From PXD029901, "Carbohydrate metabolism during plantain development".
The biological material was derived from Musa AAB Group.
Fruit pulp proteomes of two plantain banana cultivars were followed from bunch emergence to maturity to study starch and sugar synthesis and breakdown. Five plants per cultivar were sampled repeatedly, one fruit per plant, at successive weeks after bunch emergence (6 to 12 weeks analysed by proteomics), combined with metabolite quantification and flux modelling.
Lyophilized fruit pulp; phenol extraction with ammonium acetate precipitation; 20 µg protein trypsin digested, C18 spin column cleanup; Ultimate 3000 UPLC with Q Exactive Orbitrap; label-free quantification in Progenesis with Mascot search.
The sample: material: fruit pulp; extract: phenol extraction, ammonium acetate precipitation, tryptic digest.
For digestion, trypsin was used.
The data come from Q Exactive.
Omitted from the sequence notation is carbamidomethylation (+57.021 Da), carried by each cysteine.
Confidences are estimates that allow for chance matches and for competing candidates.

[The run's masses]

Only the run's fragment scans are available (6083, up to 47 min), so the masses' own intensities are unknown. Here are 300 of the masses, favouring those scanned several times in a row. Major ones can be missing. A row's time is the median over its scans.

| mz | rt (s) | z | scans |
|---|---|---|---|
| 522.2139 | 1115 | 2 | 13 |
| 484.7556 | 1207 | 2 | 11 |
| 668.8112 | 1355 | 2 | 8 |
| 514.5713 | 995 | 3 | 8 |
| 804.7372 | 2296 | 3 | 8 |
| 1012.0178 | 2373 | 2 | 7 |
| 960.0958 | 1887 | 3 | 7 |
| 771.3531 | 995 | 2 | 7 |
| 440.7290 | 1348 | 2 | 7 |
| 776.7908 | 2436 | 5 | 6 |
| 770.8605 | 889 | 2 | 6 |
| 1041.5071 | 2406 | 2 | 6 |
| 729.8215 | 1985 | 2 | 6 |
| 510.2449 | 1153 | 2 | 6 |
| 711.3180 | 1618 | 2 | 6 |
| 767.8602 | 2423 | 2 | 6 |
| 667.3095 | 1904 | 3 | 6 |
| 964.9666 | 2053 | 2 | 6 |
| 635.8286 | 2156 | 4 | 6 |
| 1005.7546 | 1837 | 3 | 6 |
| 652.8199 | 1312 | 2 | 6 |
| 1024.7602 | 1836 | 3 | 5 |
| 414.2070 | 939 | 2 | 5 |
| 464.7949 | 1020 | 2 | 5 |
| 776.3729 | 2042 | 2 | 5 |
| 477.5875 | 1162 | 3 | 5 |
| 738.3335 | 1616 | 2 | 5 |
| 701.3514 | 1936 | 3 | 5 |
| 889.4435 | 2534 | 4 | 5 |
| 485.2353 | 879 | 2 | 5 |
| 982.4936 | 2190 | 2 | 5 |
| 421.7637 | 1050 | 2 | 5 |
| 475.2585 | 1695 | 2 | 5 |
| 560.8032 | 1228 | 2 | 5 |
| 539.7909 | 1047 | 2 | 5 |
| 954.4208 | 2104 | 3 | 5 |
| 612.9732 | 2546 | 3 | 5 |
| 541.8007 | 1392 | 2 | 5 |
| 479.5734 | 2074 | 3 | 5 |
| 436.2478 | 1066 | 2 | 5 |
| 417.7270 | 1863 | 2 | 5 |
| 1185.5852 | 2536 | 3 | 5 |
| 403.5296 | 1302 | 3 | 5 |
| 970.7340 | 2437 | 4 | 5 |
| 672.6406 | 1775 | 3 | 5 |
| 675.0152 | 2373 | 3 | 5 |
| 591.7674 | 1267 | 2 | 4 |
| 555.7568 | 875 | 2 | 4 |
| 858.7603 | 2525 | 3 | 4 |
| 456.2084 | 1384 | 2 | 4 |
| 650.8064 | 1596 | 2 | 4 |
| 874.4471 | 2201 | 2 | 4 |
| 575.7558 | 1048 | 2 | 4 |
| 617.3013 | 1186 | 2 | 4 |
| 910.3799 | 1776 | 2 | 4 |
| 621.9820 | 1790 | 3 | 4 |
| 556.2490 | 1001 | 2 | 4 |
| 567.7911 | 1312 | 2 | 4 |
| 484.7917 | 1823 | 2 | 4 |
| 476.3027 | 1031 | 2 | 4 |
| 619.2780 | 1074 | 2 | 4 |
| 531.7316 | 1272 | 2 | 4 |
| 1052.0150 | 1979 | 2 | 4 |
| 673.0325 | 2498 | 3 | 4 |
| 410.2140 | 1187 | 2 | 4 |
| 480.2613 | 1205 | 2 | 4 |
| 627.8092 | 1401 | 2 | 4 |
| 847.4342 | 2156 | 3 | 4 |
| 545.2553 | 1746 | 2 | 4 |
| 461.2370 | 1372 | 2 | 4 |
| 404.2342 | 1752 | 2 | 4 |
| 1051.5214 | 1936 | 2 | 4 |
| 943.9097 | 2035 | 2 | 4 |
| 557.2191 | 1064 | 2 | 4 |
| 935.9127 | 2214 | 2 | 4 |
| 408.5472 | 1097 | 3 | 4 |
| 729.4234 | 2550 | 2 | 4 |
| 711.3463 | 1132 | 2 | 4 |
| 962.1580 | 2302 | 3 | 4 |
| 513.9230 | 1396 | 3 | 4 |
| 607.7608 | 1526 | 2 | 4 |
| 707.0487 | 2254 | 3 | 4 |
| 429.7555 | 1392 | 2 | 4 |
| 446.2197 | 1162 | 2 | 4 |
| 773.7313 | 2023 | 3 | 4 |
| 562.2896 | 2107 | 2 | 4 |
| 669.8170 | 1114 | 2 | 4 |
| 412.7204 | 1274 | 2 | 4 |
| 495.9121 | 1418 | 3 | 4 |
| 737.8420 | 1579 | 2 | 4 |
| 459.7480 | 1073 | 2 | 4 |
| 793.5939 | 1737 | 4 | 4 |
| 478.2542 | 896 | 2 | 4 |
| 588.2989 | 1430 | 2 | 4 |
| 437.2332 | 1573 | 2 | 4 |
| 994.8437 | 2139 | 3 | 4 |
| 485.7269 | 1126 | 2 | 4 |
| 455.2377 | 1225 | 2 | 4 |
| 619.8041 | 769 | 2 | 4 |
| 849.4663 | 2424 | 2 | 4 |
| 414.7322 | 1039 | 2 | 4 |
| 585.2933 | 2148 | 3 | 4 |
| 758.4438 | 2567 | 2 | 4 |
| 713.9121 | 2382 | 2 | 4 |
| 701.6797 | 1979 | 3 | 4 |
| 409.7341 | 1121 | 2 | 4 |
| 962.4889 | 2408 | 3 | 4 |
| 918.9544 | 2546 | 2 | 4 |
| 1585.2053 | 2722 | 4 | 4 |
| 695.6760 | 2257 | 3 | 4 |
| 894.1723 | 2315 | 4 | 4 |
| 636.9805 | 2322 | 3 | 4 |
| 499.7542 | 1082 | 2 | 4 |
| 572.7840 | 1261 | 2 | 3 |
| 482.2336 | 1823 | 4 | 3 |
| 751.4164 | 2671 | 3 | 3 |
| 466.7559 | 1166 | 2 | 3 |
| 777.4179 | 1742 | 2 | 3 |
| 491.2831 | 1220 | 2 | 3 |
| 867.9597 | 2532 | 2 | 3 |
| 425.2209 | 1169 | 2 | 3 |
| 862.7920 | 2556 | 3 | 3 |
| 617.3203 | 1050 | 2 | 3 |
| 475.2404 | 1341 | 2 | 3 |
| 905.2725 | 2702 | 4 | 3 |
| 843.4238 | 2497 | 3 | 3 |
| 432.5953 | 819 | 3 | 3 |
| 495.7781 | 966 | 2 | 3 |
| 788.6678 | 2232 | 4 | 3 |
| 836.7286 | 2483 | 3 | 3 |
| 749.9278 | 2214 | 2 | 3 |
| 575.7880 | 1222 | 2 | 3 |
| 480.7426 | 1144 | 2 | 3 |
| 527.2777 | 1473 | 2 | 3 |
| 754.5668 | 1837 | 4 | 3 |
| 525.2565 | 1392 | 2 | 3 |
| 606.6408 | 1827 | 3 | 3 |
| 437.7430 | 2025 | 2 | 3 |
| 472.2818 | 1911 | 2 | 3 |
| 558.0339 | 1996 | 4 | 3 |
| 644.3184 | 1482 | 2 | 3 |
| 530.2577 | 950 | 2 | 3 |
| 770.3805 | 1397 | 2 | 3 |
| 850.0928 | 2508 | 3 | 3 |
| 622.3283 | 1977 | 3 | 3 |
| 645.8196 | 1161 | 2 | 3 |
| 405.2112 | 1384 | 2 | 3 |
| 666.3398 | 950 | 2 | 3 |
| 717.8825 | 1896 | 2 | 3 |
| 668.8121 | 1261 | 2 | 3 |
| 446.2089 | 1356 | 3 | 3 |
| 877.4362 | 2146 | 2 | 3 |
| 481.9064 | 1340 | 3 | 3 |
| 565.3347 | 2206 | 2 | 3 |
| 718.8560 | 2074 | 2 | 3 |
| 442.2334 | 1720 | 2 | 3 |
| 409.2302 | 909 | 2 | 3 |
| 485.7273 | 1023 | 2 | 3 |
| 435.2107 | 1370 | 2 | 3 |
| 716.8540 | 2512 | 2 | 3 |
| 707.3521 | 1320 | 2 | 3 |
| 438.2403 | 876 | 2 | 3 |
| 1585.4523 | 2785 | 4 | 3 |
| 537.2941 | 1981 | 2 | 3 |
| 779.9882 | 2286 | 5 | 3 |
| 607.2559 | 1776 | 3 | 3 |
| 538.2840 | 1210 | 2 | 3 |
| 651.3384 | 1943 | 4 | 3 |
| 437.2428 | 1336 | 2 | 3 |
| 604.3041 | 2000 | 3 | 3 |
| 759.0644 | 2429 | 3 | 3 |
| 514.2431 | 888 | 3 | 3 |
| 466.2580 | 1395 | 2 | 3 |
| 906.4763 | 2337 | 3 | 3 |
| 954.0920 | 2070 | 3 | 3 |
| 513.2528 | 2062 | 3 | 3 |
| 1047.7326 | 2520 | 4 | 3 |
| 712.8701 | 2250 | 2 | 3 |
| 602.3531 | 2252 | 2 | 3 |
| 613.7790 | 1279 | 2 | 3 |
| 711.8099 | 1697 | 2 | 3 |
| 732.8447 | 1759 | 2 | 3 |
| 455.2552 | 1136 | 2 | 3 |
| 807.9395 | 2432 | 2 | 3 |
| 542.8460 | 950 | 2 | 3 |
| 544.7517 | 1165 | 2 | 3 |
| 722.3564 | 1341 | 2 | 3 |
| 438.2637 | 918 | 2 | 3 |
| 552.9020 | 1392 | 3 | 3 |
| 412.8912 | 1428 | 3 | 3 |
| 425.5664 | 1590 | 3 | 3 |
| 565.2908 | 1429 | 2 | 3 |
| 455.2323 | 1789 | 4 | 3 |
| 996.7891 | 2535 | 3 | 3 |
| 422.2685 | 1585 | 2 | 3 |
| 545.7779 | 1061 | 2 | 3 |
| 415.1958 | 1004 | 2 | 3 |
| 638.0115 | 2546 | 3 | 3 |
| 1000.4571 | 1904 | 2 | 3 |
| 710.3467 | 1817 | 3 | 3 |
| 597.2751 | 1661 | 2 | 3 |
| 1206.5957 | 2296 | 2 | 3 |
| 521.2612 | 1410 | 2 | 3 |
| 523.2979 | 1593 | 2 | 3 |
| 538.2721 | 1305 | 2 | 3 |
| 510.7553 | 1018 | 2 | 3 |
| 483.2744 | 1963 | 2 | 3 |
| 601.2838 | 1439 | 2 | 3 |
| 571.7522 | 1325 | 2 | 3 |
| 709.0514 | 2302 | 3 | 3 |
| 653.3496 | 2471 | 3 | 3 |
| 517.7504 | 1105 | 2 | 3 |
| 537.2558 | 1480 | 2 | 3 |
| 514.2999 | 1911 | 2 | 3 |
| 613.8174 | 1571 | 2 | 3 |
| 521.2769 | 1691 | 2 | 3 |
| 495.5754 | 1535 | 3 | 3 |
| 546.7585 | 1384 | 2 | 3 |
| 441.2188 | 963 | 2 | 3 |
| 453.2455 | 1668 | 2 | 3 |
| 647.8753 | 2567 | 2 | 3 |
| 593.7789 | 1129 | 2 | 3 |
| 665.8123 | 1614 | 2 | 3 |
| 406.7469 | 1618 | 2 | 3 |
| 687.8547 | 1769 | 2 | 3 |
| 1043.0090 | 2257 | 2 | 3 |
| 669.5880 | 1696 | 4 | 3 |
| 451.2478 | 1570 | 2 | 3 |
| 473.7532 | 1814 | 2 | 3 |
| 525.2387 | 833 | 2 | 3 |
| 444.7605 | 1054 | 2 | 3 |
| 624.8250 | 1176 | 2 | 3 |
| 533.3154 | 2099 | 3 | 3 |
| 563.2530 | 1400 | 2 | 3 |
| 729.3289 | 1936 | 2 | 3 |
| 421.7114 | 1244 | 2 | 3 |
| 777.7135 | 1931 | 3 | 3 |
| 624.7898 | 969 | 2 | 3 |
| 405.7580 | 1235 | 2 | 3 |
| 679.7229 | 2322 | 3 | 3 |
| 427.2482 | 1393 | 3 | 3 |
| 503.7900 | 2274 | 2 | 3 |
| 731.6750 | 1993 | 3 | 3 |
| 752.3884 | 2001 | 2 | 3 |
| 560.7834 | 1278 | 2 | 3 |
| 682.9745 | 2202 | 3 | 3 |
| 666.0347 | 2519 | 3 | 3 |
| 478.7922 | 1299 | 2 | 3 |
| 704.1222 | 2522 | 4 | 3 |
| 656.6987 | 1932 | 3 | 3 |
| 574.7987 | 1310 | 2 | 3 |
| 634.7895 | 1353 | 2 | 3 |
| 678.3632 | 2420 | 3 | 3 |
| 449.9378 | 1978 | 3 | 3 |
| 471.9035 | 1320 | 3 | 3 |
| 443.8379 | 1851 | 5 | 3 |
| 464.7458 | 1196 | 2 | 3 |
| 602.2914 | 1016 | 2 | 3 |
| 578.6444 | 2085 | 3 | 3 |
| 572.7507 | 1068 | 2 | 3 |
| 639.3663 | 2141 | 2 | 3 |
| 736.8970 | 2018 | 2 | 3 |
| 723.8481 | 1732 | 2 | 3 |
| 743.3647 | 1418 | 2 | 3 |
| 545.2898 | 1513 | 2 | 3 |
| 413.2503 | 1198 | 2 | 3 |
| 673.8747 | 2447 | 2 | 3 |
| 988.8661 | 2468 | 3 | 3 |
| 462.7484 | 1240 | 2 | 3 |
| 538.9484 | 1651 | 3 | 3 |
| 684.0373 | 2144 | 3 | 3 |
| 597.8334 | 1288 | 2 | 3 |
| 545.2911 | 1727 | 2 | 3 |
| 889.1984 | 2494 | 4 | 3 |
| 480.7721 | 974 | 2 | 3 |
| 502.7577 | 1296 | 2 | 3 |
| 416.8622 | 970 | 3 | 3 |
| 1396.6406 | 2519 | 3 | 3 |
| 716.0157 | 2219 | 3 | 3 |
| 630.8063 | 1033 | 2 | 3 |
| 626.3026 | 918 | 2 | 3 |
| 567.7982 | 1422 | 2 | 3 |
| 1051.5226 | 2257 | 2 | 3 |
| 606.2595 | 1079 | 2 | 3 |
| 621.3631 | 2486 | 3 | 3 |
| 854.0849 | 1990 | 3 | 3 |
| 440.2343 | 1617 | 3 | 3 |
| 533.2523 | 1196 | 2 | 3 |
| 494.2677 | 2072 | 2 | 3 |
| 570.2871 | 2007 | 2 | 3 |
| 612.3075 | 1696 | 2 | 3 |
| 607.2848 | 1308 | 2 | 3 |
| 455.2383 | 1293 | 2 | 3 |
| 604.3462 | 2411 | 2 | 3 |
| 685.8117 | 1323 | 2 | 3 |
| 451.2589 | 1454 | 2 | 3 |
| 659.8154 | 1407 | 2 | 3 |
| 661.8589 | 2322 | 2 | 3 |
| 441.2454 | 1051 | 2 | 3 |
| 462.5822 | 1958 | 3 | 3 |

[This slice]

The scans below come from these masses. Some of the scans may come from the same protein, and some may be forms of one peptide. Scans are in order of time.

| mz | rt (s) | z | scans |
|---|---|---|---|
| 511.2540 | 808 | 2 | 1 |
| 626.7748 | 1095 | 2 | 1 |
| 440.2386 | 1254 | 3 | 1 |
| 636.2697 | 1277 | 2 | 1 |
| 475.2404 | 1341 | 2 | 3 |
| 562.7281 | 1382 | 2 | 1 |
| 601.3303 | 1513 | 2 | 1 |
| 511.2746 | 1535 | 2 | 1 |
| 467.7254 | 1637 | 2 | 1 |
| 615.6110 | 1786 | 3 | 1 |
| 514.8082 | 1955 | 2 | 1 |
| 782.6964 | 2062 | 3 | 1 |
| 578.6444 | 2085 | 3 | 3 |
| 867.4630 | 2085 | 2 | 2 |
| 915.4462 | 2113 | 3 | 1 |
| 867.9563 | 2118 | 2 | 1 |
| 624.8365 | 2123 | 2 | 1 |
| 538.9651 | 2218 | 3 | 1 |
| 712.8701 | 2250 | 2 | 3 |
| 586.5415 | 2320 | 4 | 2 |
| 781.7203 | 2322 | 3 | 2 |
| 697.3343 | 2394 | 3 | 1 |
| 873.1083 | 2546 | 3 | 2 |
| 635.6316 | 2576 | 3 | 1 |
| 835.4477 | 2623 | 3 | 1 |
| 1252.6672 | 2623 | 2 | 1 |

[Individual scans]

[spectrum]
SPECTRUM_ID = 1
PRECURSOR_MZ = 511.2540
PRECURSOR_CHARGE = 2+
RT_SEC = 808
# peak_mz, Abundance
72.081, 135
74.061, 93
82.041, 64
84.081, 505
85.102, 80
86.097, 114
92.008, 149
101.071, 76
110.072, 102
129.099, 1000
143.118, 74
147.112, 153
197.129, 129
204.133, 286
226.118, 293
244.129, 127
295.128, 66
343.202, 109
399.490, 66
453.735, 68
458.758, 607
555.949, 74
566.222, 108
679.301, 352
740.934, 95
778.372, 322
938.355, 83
Matches:
1) DKVICSDGK [firm, 99%]
Marked peaks: 147.112 y1; 204.133 y2; 566.222 y5; 679.301 y6; 778.372 y7; 453.735 y8²⁺; 244.129 b2; 343.202 b3; 226.118 b2-H2O; 72.081 imm V; 84.081 imm K-NH3; 86.097 imm L/I

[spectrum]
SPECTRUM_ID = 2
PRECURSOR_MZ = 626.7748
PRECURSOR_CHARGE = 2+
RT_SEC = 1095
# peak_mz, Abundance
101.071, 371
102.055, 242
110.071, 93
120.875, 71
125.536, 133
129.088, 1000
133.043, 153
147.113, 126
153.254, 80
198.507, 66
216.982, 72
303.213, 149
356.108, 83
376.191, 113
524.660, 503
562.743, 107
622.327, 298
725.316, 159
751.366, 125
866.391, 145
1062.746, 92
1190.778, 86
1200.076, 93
Matches:
1) GAEEDEGFDRK [firm, 99%]
Marked peaks: 147.113 y1; 303.213 y2; 622.327 y5; 751.366 y6; 376.191 y6²⁺; 866.391 y7; 562.743 y9²⁺; 101.071 a2; 102.055 imm E

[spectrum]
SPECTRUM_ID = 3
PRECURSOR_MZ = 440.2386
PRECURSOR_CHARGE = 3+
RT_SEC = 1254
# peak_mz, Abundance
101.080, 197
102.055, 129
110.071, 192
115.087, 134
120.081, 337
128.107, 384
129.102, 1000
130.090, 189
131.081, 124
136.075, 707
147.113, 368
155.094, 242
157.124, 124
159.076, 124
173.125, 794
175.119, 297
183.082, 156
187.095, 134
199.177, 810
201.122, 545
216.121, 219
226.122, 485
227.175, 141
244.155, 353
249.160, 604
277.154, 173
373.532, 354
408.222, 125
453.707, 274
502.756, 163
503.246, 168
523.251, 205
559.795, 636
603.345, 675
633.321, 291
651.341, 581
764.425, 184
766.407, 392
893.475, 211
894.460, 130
Matches:
1) KFDLPDAGQISK [tentative, 55%]
2) none of these [tentative, 45%]
Marked peaks: 147.113 y1; 603.345 y6; 408.222 y8²⁺; 129.102 y1-H2O; 187.095 b3-H2O²⁺; 120.081 imm F

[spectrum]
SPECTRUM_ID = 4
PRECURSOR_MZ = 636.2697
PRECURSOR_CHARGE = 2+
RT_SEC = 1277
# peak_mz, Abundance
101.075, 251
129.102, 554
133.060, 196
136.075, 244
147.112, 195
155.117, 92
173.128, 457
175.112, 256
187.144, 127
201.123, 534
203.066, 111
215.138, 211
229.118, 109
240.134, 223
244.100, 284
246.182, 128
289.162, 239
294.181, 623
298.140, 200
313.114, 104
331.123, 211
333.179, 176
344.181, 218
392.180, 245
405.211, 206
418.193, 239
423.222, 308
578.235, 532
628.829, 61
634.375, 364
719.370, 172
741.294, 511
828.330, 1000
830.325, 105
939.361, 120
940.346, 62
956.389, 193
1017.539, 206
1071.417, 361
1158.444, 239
Matches:
1) LSDQSYCENR [firm, 99%]
Marked peaks: 289.162 y2; 578.235 y4; 741.294 y5; 828.330 y6; 956.389 y7; 1071.417 y8; 1158.444 y9; 201.123 b2; 939.361 y7-NH3; 298.140 b3-H2O; 173.128 a2; 203.066 SD internal; 313.114 SDQ-H2O internal; 331.123 SDQ internal; 136.075 imm Y

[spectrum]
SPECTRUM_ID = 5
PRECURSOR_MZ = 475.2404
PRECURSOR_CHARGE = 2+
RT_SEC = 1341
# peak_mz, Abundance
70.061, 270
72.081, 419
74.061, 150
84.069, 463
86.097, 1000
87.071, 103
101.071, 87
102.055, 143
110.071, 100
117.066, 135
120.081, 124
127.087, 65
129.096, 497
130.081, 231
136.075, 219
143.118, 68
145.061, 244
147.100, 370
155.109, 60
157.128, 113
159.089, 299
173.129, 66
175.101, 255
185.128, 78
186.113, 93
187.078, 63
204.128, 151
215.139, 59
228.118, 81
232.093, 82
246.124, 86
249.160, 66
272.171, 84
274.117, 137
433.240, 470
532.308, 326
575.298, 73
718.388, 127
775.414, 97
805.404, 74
Matches:
1) SGSWVGATGK [good, 90%]
Marked peaks: 433.240 y5; 532.308 y6; 718.388 y7; 145.061 b2; 232.093 b3; 117.066 a2; 72.081 imm V; 74.061 imm T; 159.089 imm W

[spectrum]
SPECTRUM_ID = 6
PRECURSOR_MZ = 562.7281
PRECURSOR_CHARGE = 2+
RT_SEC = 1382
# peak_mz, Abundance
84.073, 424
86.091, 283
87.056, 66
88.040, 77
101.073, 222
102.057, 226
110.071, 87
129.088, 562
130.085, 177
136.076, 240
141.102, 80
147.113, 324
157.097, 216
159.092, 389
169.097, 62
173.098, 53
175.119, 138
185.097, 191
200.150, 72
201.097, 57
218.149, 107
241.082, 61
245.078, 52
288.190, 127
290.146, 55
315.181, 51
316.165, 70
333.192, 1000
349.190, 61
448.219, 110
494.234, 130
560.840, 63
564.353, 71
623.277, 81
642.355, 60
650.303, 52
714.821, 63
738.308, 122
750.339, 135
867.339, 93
Compared with scan 2, this peptide measures about 128.09 Da lighter. Shifted by that mass: scan 2's y2 to 175.119 (y1 here), y5 to 494.234 (y4 here), y6 to 623.277 (y5 here), y7 to 738.308 (y6 here).
Matches:
1) GAEEDEGFDR [good, 90%]
Marked peaks: 175.119 y1; 290.146 y2; 494.234 y4; 623.277 y5; 738.308 y6; 867.339 y7; 88.040 imm D

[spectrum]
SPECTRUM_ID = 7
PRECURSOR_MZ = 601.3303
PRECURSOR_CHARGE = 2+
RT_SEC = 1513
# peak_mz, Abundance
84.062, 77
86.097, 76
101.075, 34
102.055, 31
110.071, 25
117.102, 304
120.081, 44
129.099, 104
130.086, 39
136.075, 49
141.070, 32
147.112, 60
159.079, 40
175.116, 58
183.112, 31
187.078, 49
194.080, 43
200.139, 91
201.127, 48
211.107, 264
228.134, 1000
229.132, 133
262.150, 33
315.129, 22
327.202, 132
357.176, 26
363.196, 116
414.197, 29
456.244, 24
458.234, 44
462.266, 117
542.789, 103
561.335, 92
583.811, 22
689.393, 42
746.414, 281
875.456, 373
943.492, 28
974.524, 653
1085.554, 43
Matches:
1) VQVEGQVVTSR [firm, 99%]
Marked peaks: 175.116 y1; 262.150 y2; 363.196 y3; 462.266 y4; 561.335 y5; 689.393 y6; 746.414 y7; 875.456 y8; 974.524 y9; 228.134 b2; 327.202 b3; 456.244 b4; 1085.554 y10-NH3; 542.789 y10-H2O²⁺; 211.107 b2-NH3; 200.139 a2; 315.129 EGQ internal; 357.176 QVE internal; 414.197 QVEG internal; 102.055 imm E

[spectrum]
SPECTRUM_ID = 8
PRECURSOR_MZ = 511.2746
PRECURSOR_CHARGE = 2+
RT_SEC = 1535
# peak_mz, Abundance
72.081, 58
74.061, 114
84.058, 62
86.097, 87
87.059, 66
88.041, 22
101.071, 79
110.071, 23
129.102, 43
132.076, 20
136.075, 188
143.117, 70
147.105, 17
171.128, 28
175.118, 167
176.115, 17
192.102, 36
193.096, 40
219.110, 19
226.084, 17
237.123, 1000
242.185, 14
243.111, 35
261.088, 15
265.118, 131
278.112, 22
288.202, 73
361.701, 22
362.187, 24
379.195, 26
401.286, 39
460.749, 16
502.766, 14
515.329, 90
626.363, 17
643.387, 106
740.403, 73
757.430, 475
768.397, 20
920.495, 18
Matches:
1) TYNQNLIR [firm, 99%]
Marked peaks: 175.118 y1; 288.202 y2; 401.286 y3; 515.329 y4; 643.387 y5; 757.430 y6; 920.495 y7; 460.749 y7²⁺; 265.118 b2; 626.363 y5-NH3; 740.403 y6-NH3; 74.061 a1; 237.123 a2; 278.112 YN internal; 86.097 imm L/I; 101.071 imm Q; 136.075 imm Y

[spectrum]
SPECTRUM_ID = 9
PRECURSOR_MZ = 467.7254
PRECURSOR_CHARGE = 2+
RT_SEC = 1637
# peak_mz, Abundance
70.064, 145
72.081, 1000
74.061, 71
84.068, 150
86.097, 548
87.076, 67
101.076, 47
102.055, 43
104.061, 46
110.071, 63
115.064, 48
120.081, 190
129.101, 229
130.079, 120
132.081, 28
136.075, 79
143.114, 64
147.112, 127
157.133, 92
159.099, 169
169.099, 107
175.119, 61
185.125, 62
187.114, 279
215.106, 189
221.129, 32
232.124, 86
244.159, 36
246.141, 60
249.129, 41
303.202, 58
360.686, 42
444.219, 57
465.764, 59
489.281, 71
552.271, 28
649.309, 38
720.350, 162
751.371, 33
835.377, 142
Matches:
1) VDACWGVK [firm, 99%]
Marked peaks: 147.112 y1; 303.202 y3; 489.281 y4; 649.309 y5; 720.350 y6; 835.377 y7; 215.106 b2; 129.101 y1-H2O; 72.081 imm V

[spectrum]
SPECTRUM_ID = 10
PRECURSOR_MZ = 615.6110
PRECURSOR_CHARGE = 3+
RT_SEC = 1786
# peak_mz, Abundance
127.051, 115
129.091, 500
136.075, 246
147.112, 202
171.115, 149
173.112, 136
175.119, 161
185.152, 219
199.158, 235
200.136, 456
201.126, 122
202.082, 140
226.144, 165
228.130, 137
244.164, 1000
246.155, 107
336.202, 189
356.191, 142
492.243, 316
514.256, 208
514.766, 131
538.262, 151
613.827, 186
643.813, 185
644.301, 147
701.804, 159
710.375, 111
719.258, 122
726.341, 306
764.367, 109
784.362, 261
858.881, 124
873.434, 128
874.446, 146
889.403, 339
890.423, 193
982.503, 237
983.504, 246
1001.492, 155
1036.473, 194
Matches:
1) GASNIDNHFYSTSFER [firm, 99%]
Marked peaks: 175.119 y1; 538.262 y4; 726.341 y6; 889.403 y7; 1036.473 y8; 701.804 y11²⁺; 858.881 y14²⁺; 136.075 imm Y
Likely also present: NLQYYEISAK, 2+, precursor 614.81. Ions: 147.112 y1; 356.191 b3; 710.375 y6; 873.434 y7; 1001.492 y8

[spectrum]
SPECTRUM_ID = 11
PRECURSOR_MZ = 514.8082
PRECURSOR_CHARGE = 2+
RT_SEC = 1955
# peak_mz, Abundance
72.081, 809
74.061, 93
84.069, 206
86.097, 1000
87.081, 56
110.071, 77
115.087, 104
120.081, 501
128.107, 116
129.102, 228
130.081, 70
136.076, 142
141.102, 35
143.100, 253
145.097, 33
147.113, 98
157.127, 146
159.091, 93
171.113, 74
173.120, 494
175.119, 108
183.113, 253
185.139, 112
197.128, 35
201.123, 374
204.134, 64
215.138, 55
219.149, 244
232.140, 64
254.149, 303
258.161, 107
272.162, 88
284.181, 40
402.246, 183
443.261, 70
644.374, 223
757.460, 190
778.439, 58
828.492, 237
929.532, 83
Matches:
1) VTALELGLGR [firm, 98%]
Marked peaks: 175.119 y1; 232.140 y2; 402.246 y4; 644.374 y6; 757.460 y7; 828.492 y8; 929.532 y9; 201.123 b2; 272.162 b3; 183.113 b2-H2O; 254.149 b3-H2O; 171.113 LG internal; 72.081 imm V; 74.061 imm T; 86.097 imm L/I

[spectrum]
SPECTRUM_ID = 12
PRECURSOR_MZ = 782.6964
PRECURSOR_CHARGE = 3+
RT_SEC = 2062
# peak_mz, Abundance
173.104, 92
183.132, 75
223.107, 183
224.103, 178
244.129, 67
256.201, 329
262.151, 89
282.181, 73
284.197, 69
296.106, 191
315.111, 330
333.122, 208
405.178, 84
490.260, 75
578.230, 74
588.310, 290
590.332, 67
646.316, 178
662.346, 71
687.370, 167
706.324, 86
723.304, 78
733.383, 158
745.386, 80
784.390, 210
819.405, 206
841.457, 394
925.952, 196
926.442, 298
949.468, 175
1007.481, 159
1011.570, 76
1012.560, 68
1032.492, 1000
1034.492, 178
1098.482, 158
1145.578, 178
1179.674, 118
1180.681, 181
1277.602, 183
Matches:
1) ATCYPSFMDKLPSDATAVESR [good, 90%]
Marked peaks: 262.151 y2; 490.260 y4; 662.346 y6; 733.383 y7; 1032.492 y10; 1145.578 y11; 925.952 y17²⁺; 1007.481 y18²⁺; 333.122 b3; 706.324 b12²⁺; 315.111 b3-H2O; 244.129 ATA internal; 578.230 PSFMD internal

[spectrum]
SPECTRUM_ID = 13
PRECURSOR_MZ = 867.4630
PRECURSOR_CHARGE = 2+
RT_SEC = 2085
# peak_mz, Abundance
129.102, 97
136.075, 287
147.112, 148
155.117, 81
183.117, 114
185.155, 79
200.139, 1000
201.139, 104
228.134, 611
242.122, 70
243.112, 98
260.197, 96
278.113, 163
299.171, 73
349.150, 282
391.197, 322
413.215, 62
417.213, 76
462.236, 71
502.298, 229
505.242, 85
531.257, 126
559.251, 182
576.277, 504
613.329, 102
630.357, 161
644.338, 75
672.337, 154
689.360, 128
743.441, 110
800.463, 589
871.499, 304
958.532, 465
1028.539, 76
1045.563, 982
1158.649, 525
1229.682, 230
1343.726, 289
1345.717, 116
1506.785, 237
Matches:
1) NIYNALSSAGLQNQIK [firm, 99%]
Marked peaks: 147.112 y1; 260.197 y2; 502.298 y4; 630.357 y5; 743.441 y6; 800.463 y7; 871.499 y8; 958.532 y9; 1045.563 y10; 1158.649 y11; 1229.682 y12; 1343.726 y13; 1506.785 y14; 228.134 b2; 391.197 b3; 505.242 b4; 576.277 b5; 689.360 b6; 129.102 y1-H2O; 613.329 y5-NH3; 1028.539 y10-NH3; 559.251 b5-NH3; 672.337 b6-NH3; 200.139 a2; 278.113 YN internal; 299.171 NAL internal; 349.150 YNA internal; 413.215 GLQN internal; 462.236 IYNA internal; 136.075 imm Y

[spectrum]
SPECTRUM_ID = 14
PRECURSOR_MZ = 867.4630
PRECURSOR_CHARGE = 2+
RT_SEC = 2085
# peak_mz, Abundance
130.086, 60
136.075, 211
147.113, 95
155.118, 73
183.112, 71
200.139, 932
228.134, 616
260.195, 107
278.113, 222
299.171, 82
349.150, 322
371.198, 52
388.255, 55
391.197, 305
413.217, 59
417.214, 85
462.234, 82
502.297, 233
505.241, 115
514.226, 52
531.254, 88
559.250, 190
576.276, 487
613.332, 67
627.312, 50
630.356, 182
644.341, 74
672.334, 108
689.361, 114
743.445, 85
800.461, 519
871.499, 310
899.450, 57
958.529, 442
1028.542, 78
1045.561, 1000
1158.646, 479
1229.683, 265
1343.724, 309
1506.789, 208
The same precursor as scan 13 and at about the same time. The peaks in common include scan 13's y7, y8, y9, y10, y11, y12, y13 and y14.
Matches:
1) NIYNALSSAGLQNQIK [firm, 99%]
Marked peaks: 147.113 y1; 260.195 y2; 388.255 y3; 502.297 y4; 630.356 y5; 743.445 y6; 800.461 y7; 871.499 y8; 958.529 y9; 1045.561 y10; 1158.646 y11; 1229.683 y12; 1343.724 y13; 1506.789 y14; 228.134 b2; 391.197 b3; 505.241 b4; 576.276 b5; 689.361 b6; 130.086 y1-NH3; 613.332 y5-NH3; 1028.542 y10-NH3; 559.250 b5-NH3; 672.334 b6-NH3; 200.139 a2; 278.113 YN internal; 299.171 NAL internal; 349.150 YNA internal; 413.217 GLQN internal; 462.234 IYNA internal; 136.075 imm Y

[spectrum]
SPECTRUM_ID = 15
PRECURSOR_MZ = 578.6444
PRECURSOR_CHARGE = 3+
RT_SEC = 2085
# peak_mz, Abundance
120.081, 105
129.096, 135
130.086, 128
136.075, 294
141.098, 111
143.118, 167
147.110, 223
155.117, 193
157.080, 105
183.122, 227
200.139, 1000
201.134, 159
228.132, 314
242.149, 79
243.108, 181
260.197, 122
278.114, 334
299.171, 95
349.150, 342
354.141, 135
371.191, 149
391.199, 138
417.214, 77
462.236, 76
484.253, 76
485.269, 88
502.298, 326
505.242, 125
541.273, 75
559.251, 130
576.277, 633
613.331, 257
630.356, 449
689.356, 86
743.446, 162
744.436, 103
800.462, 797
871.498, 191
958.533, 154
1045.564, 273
The same neutral mass as scan 13, at another charge and at about the same time. Recurring here: scan 13's y2, y4, y5, y6, y7, y8, y9 and y10.
Matches:
1) NIYNALSSAGLQNQIK [firm, 99%]
Marked peaks: 260.197 y2; 502.298 y4; 630.356 y5; 743.446 y6; 800.462 y7; 871.498 y8; 958.533 y9; 1045.564 y10; 228.132 b2; 391.199 b3; 505.242 b4; 576.277 b5; 689.356 b6; 130.086 y1-NH3; 485.269 y4-NH3; 613.331 y5-NH3; 559.251 b5-NH3; 200.139 a2; 242.149 LQ internal; 243.108 QN internal; 278.114 YN internal; 299.171 NAL internal; 349.150 YNA internal; 462.236 IYNA internal; 484.253 LQNQ internal; 136.075 imm Y

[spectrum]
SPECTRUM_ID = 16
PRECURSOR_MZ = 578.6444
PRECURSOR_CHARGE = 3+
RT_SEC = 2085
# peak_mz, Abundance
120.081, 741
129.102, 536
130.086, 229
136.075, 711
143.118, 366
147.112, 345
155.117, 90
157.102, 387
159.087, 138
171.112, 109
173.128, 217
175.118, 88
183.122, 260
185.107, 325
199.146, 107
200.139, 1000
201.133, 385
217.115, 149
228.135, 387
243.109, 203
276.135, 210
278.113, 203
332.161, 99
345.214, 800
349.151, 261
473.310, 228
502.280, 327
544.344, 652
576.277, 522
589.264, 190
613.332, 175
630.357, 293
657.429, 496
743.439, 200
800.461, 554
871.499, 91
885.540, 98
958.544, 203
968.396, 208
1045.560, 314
The same precursor as scan 15 and at about the same time. Recurring here: that scan's b2, b5, y5, y6, y7, y8 and y10.
Matches:
1) NIYNALSSAGLQNQIK [firm, 99%]
Marked peaks: 147.112 y1; 630.357 y5; 743.439 y6; 800.461 y7; 871.499 y8; 1045.560 y10; 228.135 b2; 576.277 b5; 129.102 y1-H2O; 130.086 y1-NH3; 613.332 y5-NH3; 200.139 a2; 349.151 YNA internal; 136.075 imm Y

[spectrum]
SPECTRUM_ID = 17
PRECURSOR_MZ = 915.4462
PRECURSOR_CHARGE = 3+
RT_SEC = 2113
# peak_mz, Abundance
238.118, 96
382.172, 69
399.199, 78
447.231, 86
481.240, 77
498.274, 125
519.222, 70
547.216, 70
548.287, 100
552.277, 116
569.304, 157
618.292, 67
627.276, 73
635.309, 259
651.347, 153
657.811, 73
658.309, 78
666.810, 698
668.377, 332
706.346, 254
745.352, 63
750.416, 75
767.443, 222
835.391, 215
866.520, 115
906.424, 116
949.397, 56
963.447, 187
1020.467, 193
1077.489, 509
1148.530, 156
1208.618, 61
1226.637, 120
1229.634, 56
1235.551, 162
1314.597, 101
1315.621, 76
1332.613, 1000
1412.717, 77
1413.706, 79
Matches:
1) VGGANVAVVVSESGWPSAGGGAEASTSNAR [firm, 99%]
Marked peaks: 447.231 y4; 548.287 y5; 635.309 y6; 706.346 y7; 835.391 y8; 906.424 y9; 963.447 y10; 1020.467 y11; 1077.489 y12; 1148.530 y13; 1235.551 y14; 618.292 y14²⁺; 1332.613 y15; 666.810 y15²⁺; 399.199 b5; 498.274 b6; 569.304 b7; 668.377 b8; 767.443 b9; 866.520 b10; 1226.637 b14; 1412.717 b15; 1314.597 y15-H2O; 657.811 y15-H2O²⁺; 382.172 b5-NH3; 481.240 b6-NH3; 552.277 b7-NH3; 651.347 b8-NH3; 750.416 b9-NH3; 1208.618 b14-H2O; 658.309 y15-H2O²⁺ isotope

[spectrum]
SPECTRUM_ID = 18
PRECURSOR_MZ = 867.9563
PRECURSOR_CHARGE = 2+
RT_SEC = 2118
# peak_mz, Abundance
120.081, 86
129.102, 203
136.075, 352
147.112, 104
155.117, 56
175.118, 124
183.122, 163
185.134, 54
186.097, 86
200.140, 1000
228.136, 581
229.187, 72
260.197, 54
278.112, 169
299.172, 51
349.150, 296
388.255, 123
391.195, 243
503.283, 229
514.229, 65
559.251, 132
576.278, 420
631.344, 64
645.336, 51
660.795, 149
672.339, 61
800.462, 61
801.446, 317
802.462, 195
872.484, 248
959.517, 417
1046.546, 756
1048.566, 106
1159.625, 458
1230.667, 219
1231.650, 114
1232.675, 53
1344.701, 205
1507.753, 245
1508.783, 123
Against scan 13, the neutral mass is about 0.99 Da heavier. Shared peaks include that scan's b2, b3, b5, y1 and y2. Shifted by that mass: that scan's y4 to 503.283, y5 to 631.344, y7 to 801.446, y8 to 872.484, y9 to 959.517.
Matches:
1) NIYNALSSAGLQN[+0.9840]QIK [firm, 99%]
Marked peaks: 147.112 y1; 260.197 y2; 388.255 y3; 503.283 y4; 631.344 y5; 801.446 y7; 872.484 y8; 959.517 y9; 1046.546 y10; 1159.625 y11; 1230.667 y12; 1344.701 y13; 1507.753 y14; 228.136 b2; 391.195 b3; 576.278 b5; 129.102 y1-H2O; 559.251 b5-NH3; 672.339 b6-NH3; 200.140 a2; 278.112 YN internal; 299.172 NAL internal; 349.150 YNA internal; 136.075 imm Y

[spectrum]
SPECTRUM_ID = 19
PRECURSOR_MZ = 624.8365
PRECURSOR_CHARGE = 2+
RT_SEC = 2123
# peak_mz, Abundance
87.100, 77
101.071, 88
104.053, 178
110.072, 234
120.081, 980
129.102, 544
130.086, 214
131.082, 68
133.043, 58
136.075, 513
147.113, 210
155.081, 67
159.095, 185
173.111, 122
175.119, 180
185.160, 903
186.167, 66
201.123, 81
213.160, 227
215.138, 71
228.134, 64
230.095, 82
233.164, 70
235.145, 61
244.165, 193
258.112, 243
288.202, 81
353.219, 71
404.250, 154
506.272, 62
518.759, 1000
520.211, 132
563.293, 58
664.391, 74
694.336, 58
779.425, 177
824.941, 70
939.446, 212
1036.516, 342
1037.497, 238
Matches:
1) VIPCDFIGSIK [firm, 99%]
Marked peaks: 147.113 y1; 404.250 y4; 664.391 y6; 779.425 y7; 939.446 y8; 1036.516 y9; 518.759 y9²⁺; 213.160 b2; 129.102 y1-H2O; 130.086 y1-NH3; 201.123 SI internal; 120.081 imm F; 133.043 imm C(cam)
Likely also present: VGAWGGNGGSAFDMGPAYR, 3+, precursor 623.95. Ions: 175.119 y1; 228.134 b3; 506.272 y4; 563.293 y5; 694.336 y6

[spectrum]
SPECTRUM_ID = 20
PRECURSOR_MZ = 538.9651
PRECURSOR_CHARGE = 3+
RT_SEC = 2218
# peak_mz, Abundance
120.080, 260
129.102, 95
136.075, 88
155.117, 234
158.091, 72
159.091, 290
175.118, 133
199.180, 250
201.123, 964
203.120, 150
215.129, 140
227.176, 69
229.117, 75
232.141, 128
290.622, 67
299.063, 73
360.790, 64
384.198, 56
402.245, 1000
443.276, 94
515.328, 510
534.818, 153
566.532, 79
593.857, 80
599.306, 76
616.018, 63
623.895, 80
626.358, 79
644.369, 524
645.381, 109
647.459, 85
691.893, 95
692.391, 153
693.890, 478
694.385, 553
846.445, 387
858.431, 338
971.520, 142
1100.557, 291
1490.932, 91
Against scan 11, this peptide measures about 586.27 Da heavier. Recurring here: that scan's y1, y2, y4 and y6. Moved by the same mass: that scan's b3 to 858.431 (b8 here).
Matches:
1) DLSDRVTALELGLGR [firm, 99%]
Marked peaks: 175.118 y1; 232.141 y2; 402.245 y4; 515.328 y5; 644.369 y6; 693.890 y13²⁺; 229.117 b2; 858.431 b8; 971.520 b9; 1100.557 b10; 692.391 b13²⁺; 158.091 y1-NH3; 626.358 y6-H2O; 201.123 a2; 694.385 y13²⁺ isotope

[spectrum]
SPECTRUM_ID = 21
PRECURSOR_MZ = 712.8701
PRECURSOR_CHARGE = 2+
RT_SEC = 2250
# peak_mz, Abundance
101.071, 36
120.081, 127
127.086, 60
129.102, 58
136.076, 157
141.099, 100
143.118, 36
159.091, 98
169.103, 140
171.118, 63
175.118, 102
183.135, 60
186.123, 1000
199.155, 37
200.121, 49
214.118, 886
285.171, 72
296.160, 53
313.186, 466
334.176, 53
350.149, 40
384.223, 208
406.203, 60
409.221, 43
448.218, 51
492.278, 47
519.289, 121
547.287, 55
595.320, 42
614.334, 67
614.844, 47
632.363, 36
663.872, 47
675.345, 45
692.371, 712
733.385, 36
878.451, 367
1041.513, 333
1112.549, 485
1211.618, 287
Matches:
1) NVVAYWPSVSFR [firm, 99%]
Marked peaks: 175.118 y1; 409.221 y3; 595.320 y5; 692.371 y6; 878.451 y7; 1041.513 y8; 1112.549 y9; 1211.618 y10; 214.118 b2; 313.186 b3; 384.223 b4; 547.287 b5; 675.345 y6-NH3; 296.160 b3-NH3; 186.123 a2; 519.289 a5; 334.176 VAY internal; 350.149 YW internal; 120.081 imm F; 136.076 imm Y; 159.091 imm W

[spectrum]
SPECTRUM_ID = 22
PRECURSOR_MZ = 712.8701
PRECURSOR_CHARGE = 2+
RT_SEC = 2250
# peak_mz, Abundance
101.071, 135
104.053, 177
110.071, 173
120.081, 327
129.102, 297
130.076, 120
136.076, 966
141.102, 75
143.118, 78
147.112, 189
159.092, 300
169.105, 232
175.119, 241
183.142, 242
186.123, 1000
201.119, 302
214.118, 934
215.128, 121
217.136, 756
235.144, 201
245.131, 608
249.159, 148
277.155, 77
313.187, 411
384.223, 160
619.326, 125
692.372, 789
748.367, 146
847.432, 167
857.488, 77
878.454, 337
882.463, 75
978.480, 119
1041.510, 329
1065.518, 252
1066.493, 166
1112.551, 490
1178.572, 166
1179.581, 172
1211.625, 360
Same precursor as scan 21 and at about the same time. The peaks in common include that scan's b3, b4, y1, y6, y7, y8, y9 and y10.
Matches:
1) NVVAYWPSVSFR [firm, 99%]
Marked peaks: 175.119 y1; 692.372 y6; 878.454 y7; 1041.510 y8; 1112.551 y9; 1211.625 y10; 214.118 b2; 313.187 b3; 384.223 b4; 186.123 a2; 120.081 imm F; 136.076 imm Y; 159.092 imm W

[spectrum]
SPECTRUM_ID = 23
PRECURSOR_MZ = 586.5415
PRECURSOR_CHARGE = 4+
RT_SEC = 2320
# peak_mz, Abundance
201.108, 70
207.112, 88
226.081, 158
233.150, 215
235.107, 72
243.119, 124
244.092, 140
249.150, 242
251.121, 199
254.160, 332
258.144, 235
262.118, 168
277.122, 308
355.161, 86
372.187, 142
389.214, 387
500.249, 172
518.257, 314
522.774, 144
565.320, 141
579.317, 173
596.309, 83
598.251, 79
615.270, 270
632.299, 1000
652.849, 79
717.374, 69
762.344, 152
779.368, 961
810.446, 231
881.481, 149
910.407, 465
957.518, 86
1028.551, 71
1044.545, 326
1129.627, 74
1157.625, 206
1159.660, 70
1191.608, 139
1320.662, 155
Matches:
1) RPGKEIEAYIFEMFNENQK [firm, 99%]
Marked peaks: 389.214 y3; 518.257 y4; 632.299 y5; 779.368 y6; 910.407 y7; 254.160 b2; 810.446 b7; 881.481 b8; 1044.545 b9; 522.774 b9²⁺; 1157.625 b10; 579.317 b10²⁺; 652.849 b11²⁺; 717.374 b12²⁺; 258.144 y2-NH3; 372.187 y3-NH3; 500.249 y4-H2O; 251.121 y4-NH3²⁺; 615.270 y5-NH3; 762.344 y6-NH3; 1129.627 a10; 207.112 AY-CO internal; 226.081 NE-H2O internal; 235.107 AY internal; 244.092 NE internal; 262.118 FN internal

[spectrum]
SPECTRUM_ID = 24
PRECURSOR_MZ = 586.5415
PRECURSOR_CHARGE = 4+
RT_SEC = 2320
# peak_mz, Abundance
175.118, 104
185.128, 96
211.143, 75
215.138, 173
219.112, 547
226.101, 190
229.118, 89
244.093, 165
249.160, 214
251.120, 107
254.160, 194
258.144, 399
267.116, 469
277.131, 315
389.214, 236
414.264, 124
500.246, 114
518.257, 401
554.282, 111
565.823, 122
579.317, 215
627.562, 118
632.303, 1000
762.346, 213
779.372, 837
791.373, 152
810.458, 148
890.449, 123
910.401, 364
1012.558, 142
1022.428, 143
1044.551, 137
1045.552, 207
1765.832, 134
Same precursor as scan 23 and at about the same time. The peaks in common include scan 23's b7, b9, b10²⁺, y3, y4, y5, y6 and y7.
Matches:
1) RPGKEIEAYIFEMFNENQK [firm, 99%]
Marked peaks: 389.214 y3; 518.257 y4; 632.303 y5; 779.372 y6; 910.401 y7; 254.160 b2; 810.458 b7; 1044.551 b9; 579.317 b10²⁺; 258.144 y2-NH3; 500.246 y4-H2O; 251.120 y4-NH3²⁺; 762.346 y6-NH3; 1022.428 y8-NH3; 244.093 NE internal

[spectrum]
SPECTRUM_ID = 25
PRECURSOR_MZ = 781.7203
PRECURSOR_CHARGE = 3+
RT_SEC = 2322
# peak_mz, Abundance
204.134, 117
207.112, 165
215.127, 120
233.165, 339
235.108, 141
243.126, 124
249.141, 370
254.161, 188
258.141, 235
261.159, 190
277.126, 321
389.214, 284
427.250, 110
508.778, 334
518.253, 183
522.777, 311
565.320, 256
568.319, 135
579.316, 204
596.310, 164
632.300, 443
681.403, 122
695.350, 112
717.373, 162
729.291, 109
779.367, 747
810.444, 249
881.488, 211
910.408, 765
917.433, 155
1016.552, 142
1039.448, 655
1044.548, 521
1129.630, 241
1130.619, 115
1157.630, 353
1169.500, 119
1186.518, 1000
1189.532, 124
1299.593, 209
The same neutral mass as scan 23, at another charge and at about the same time. Shared peaks include that scan's b10, b10²⁺, b12²⁺, y3, y4, y5, y6 and y7.
Matches:
1) RPGKEIEAYIFEMFNENQK [firm, 99%]
Marked peaks: 389.214 y3; 518.253 y4; 632.300 y5; 779.367 y6; 910.408 y7; 1039.448 y8; 1186.518 y9; 1299.593 y10; 254.161 b2; 568.319 b5; 681.403 b6; 810.444 b7; 881.488 b8; 1044.548 b9; 522.777 b9²⁺; 1157.630 b10; 579.316 b10²⁺; 717.373 b12²⁺; 258.141 y2-NH3; 1169.500 y9-NH3; 1016.552 a9; 1129.630 a10; 207.112 AY-CO internal; 233.165 IF-CO internal; 235.108 AY internal; 261.159 IF internal

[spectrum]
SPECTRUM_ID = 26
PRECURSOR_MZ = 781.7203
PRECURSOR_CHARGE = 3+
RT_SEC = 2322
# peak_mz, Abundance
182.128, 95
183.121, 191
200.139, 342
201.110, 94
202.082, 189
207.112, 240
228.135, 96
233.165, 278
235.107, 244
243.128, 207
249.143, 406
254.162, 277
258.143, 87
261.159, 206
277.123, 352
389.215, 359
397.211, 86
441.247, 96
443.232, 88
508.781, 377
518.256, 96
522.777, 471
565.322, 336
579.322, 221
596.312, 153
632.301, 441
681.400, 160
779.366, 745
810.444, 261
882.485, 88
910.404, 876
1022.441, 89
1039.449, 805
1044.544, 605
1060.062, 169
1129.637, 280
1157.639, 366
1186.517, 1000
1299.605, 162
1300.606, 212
The same precursor as scan 25 and at about the same time. The peaks in common include scan 25's y3, y4, y5, y6, y7, y8, y9 and y10.
Matches:
1) RPGKEIEAYIFEMFNENQK [firm, 99%]
Marked peaks: 389.215 y3; 518.256 y4; 632.301 y5; 779.366 y6; 910.404 y7; 1039.449 y8; 1186.517 y9; 1299.605 y10; 254.162 b2; 681.400 b6; 810.444 b7; 441.247 b8²⁺; 1044.544 b9; 522.777 b9²⁺; 1157.639 b10; 579.322 b10²⁺; 258.143 y2-NH3; 397.211 b7-NH3²⁺; 1129.637 a10; 207.112 AY-CO internal; 233.165 IF-CO internal; 235.107 AY internal; 261.159 IF internal; 1300.606 y10 isotope

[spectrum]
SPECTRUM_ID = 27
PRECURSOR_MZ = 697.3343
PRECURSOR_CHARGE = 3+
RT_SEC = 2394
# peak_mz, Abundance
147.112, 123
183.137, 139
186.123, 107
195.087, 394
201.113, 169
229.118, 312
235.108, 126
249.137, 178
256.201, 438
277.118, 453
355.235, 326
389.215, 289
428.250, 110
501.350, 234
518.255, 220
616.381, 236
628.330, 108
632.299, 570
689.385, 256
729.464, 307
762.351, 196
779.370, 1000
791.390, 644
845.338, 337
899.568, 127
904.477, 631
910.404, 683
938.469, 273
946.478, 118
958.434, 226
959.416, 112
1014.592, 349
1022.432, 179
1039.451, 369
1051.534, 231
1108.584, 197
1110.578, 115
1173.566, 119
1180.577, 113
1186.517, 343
Compared with scan 23, this peptide measures about 253.16 Da lighter. Recurring here: that scan's y3, y4, y5, y6 and y7. Moved by the same mass: that scan's b8 to 628.330 (b6 here), b9 to 791.390 (b7 here), b10 to 904.477 (b8 here).
Matches:
1) GKEIEAYIFEMFNENQK [firm, 99%]
Marked peaks: 147.112 y1; 389.215 y3; 518.255 y4; 632.299 y5; 779.370 y6; 910.404 y7; 1039.451 y8; 1186.517 y9; 186.123 b2; 428.250 b4; 628.330 b6; 791.390 b7; 904.477 b8; 1051.534 b9; 1180.577 b10; 1022.432 y8-NH3; 235.108 AY internal; 277.118 FE internal

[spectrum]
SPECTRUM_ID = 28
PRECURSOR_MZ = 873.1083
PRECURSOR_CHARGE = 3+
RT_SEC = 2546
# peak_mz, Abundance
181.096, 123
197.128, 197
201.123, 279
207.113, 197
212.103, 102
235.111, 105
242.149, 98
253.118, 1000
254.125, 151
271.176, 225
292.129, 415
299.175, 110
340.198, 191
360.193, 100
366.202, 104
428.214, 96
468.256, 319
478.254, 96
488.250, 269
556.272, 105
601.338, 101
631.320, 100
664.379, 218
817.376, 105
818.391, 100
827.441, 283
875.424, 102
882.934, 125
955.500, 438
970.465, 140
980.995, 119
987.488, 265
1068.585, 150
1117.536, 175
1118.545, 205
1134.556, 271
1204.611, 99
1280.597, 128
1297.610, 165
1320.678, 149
Matches:
1) AGGIEQNFGLFYPNKQPVYQISF [firm, 99%]
Marked peaks: 253.118 y2; 366.202 y3; 1320.678 y11; 299.175 b4; 428.214 b5; 556.272 b6; 817.376 b8; 987.488 b10; 1134.556 b11; 1297.610 b12; 882.934 b16²⁺; 980.995 b18²⁺; 235.111 y2-H2O; 970.465 b10-NH3; 1117.536 b11-NH3; 1280.597 b12-NH3; 271.176 a4; 197.128 PV internal; 201.123 IS internal; 212.103 PN internal; 242.149 QI internal; 292.129 YQ internal; 340.198 PNK internal; 360.193 PVY internal; 468.256 PNKQ internal; 488.250 QPVY internal; 601.338 PVYQI internal; 664.379 PNKQPV internal; 1118.545 b11-NH3 isotope

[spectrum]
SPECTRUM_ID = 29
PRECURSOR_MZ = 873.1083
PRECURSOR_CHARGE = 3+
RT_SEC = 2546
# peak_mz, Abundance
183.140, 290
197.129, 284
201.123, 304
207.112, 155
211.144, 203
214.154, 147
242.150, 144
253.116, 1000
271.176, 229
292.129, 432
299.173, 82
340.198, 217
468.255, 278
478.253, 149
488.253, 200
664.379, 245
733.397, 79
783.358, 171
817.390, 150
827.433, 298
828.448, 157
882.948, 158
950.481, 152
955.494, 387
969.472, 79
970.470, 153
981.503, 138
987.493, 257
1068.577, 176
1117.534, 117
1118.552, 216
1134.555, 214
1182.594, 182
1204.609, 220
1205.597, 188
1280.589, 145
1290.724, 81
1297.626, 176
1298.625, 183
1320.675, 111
Same precursor as scan 28 and at about the same time. Shared peaks include that scan's b4, b8, b10, b11, b12, b16²⁺, y2 and y11.
Matches:
1) AGGIEQNFGLFYPNKQPVYQISF [good, 90%]
Marked peaks: 253.116 y2; 981.503 y8; 1320.675 y11; 299.173 b4; 817.390 b8; 987.493 b10; 1134.555 b11; 1297.626 b12; 882.948 b16²⁺; 969.472 b10-H2O; 970.470 b10-NH3; 1117.534 b11-NH3; 1280.589 b12-NH3; 271.176 a4; 340.198 PNK internal; 468.255 PNKQ internal; 488.253 QPVY internal; 664.379 PNKQPV internal; 1298.625 b12 isotope

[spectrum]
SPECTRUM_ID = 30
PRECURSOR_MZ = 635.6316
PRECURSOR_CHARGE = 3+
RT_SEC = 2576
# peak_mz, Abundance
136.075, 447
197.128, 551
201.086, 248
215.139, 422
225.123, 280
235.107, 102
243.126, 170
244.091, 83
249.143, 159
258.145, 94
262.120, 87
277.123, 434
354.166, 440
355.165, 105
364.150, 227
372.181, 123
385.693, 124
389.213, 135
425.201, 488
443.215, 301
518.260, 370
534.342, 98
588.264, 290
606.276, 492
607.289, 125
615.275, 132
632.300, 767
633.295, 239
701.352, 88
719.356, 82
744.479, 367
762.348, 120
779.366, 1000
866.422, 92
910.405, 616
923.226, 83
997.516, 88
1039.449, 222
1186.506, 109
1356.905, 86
Against scan 27, this peptide measures about 185.11 Da lighter. Recurring here: scan 27's y3, y4, y5, y6, y7, y8 and y9. Moved by the same mass: that scan's b6 to 443.215 (b4 here), b7 to 606.276 (b5 here), b8 to 719.356 (b6 here), b9 to 866.422 (b7 here).
Matches:
1) EIEAYIFEMFNENQK [firm, 99%]
Marked peaks: 389.213 y3; 518.260 y4; 632.300 y5; 779.366 y6; 910.405 y7; 1039.449 y8; 1186.506 y9; 372.181 b3; 443.215 b4; 606.276 b5; 719.356 b6; 866.422 b7; 258.145 y2-NH3; 615.275 y5-NH3; 762.348 y6-NH3; 225.123 b2-H2O; 354.166 b3-H2O; 425.201 b4-H2O; 588.264 b5-H2O; 701.352 b6-H2O; 215.139 a2; 201.086 EA internal; 235.107 AY internal; 244.091 NE internal; 262.120 FN internal; 364.150 EAY internal; 136.075 imm Y

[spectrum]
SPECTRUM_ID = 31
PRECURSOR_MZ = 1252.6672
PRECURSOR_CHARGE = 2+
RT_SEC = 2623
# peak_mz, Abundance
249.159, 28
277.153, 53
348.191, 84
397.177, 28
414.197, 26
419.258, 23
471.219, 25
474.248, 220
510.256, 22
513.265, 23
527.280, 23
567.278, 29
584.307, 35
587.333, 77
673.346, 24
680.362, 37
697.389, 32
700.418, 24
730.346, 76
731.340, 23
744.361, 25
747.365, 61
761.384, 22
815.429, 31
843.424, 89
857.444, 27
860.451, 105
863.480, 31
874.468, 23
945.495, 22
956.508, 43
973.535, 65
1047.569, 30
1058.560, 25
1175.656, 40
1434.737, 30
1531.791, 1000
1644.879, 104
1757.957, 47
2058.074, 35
Matches:
1) YIAVGNELIPGSDLAQYILPAMR [firm, 99%]
Marked peaks: 474.248 y4; 587.333 y5; 700.418 y6; 863.480 y7; 1175.656 y10; 1434.737 y13; 1531.791 y14; 1644.879 y15; 1757.957 y16; 2058.074 y19; 277.153 b2; 348.191 b3; 747.365 b7; 860.451 b8; 973.535 b9; 680.362 y12-H2O²⁺; 730.346 b7-NH3; 843.424 b8-NH3; 956.508 b9-NH3; 249.159 a2; 414.197 GNEL internal

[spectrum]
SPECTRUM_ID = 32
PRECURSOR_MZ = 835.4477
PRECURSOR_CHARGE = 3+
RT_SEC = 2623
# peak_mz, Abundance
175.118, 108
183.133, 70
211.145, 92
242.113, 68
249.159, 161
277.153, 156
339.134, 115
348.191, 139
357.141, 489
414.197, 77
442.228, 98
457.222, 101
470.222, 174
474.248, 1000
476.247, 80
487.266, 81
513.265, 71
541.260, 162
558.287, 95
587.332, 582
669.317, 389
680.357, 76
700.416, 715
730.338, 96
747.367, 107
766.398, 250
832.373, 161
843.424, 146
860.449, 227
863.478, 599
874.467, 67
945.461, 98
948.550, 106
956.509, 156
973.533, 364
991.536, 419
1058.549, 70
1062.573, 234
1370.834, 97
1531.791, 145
The same neutral mass as scan 31, in a different charge state and at about the same time. The peaks in common include that scan's b7, b8, b9, y4, y5, y6, y7 and y14.
Matches:
1) YIAVGNELIPGSDLAQYILPAMR [firm, 99%]
Marked peaks: 175.118 y1; 474.248 y4; 587.332 y5; 700.416 y6; 863.478 y7; 991.536 y8; 1062.573 y9; 1531.791 y14; 766.398 y14²⁺; 277.153 b2; 348.191 b3; 747.367 b7; 860.449 b8; 973.533 b9; 457.222 y4-NH3; 680.357 y12-H2O²⁺; 730.338 b7-NH3; 843.424 b8-NH3; 956.509 b9-NH3; 249.159 a2; 211.145 IP internal; 242.113 PGS internal; 357.141 PGSD internal; 414.197 GNEL internal; 470.222 PGSDL internal; 476.247 LAQY internal; 541.260 PGSDLA internal

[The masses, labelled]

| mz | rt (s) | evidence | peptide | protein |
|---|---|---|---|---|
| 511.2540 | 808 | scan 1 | DKVICSDGK | Glucose-6-phosphate isomerase (A0A8D7FJT3) |
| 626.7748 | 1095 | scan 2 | GAEEDEGFDRK | IQ calmodulin-binding motif family protein (A0A9E7EZI8) |
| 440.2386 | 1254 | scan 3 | KFDLPDAGQISK (uncertain) | IQ calmodulin-binding motif family protein (A0A9E7EZI8), if the peptide is right |
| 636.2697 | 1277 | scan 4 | LSDQSYCENR | (wild Malaysian banana) hypothetical protein (A0A804K927) |
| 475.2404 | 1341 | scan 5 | SGSWVGATGK | Glucose-6-phosphate isomerase (A0A8D7FJT3) |
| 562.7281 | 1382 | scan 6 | GAEEDEGFDR | IQ calmodulin-binding motif family protein (A0A9E7EZI8) |
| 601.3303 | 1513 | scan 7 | VQVEGQVVTSR | (wild Malaysian banana) hypothetical protein (A0A804K927) |
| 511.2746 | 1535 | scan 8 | TYNQNLIR | (wild Malaysian banana) hypothetical protein (A0A8D7AQC2) |
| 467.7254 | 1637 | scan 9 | VDACWGVK | (wild Malaysian banana) hypothetical protein (A0A804K927) |
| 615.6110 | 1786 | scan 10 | GASNIDNHFYSTSFER | Glucose-6-phosphate isomerase (A0A8D7FJT3) |
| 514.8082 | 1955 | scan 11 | VTALELGLGR | IQ calmodulin-binding motif family protein (A0A9E7EZI8) |
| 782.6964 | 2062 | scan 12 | ATCYPSFMDKLPSDATAVESR | (wild Malaysian banana) hypothetical protein (A0A804K927) |
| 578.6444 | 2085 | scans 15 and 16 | NIYNALSSAGLQNQIK | (wild Malaysian banana) hypothetical protein (A0A8D7AQC2) |
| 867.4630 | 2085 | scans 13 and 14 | NIYNALSSAGLQNQIK | (wild Malaysian banana) hypothetical protein (A0A8D7AQC2) |
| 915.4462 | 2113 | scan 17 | VGGANVAVVVSESGWPSAGGGAEASTSNAR | (wild Malaysian banana) hypothetical protein (A0A8D7AQC2) |
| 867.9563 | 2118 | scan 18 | NIYNALSSAGLQN[+0.9840]QIK | (wild Malaysian banana) hypothetical protein (A0A8D7AQC2) |
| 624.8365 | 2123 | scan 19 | VIPCDFIGSIK | Glucose-6-phosphate isomerase (A0A8D7FJT3) |
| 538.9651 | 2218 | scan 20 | DLSDRVTALELGLGR | IQ calmodulin-binding motif family protein (A0A9E7EZI8) |
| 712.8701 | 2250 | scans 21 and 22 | NVVAYWPSVSFR | (wild Malaysian banana) hypothetical protein (A0A8D7AQC2) |
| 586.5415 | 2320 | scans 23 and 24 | RPGKEIEAYIFEMFNENQK | (wild Malaysian banana) hypothetical protein (A0A8D7AQC2) |
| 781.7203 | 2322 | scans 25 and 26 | RPGKEIEAYIFEMFNENQK | (wild Malaysian banana) hypothetical protein (A0A8D7AQC2) |
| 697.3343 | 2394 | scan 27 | GKEIEAYIFEMFNENQK | (wild Malaysian banana) hypothetical protein (A0A8D7AQC2) |
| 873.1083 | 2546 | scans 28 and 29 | AGGIEQNFGLFYPNKQPVYQISF | (wild Malaysian banana) hypothetical protein (A0A8D7AQC2) |
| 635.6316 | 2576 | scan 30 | EIEAYIFEMFNENQK | (wild Malaysian banana) hypothetical protein (A0A8D7AQC2) |
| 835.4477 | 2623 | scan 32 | YIAVGNELIPGSDLAQYILPAMR | (wild Malaysian banana) hypothetical protein (A0A8D7AQC2) |
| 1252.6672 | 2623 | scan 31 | YIAVGNELIPGSDLAQYILPAMR | (wild Malaysian banana) hypothetical protein (A0A8D7AQC2) |

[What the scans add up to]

- Scans 1, 5, 10 and 19: 4 peptides of Glucose-6-phosphate isomerase (GSMUA_46790.1, A0A8D7FJT3, Musa acuminata). These scans cover residues 152-160, 182-191, 348-363 and 449-459 of its 606 residues.
- Scans 2, 6, 11 and 20: 4 peptides of IQ calmodulin-binding motif family protein (MUK42_03745, A0A9E7EZI8, Musa troglodytarum). These scans cover residues 113-127 and 177-187 of its 429 residues. Scan 3 may belong here too.
- Scans 4, 7, 9 and 12: 4 peptides of (wild Malaysian banana) hypothetical protein (GSMUA_81910.1, A0A804K927, Musa acuminata). These scans cover residues 94-101, 173-204 and 388-397 of its 440 residues.
- Scans 8, 13, 14, 15, 16, 17, 18, 21, 22, 23, 24, 25, 26, 27, 28, 29, 30, 31 and 32: 9 peptides of (wild Malaysian banana) hypothetical protein (GSMUA_305770.1, A0A8D7AQC2, Musa acuminata). These scans cover residues 125-175, 274-311 and 320-361 of its 361 residues.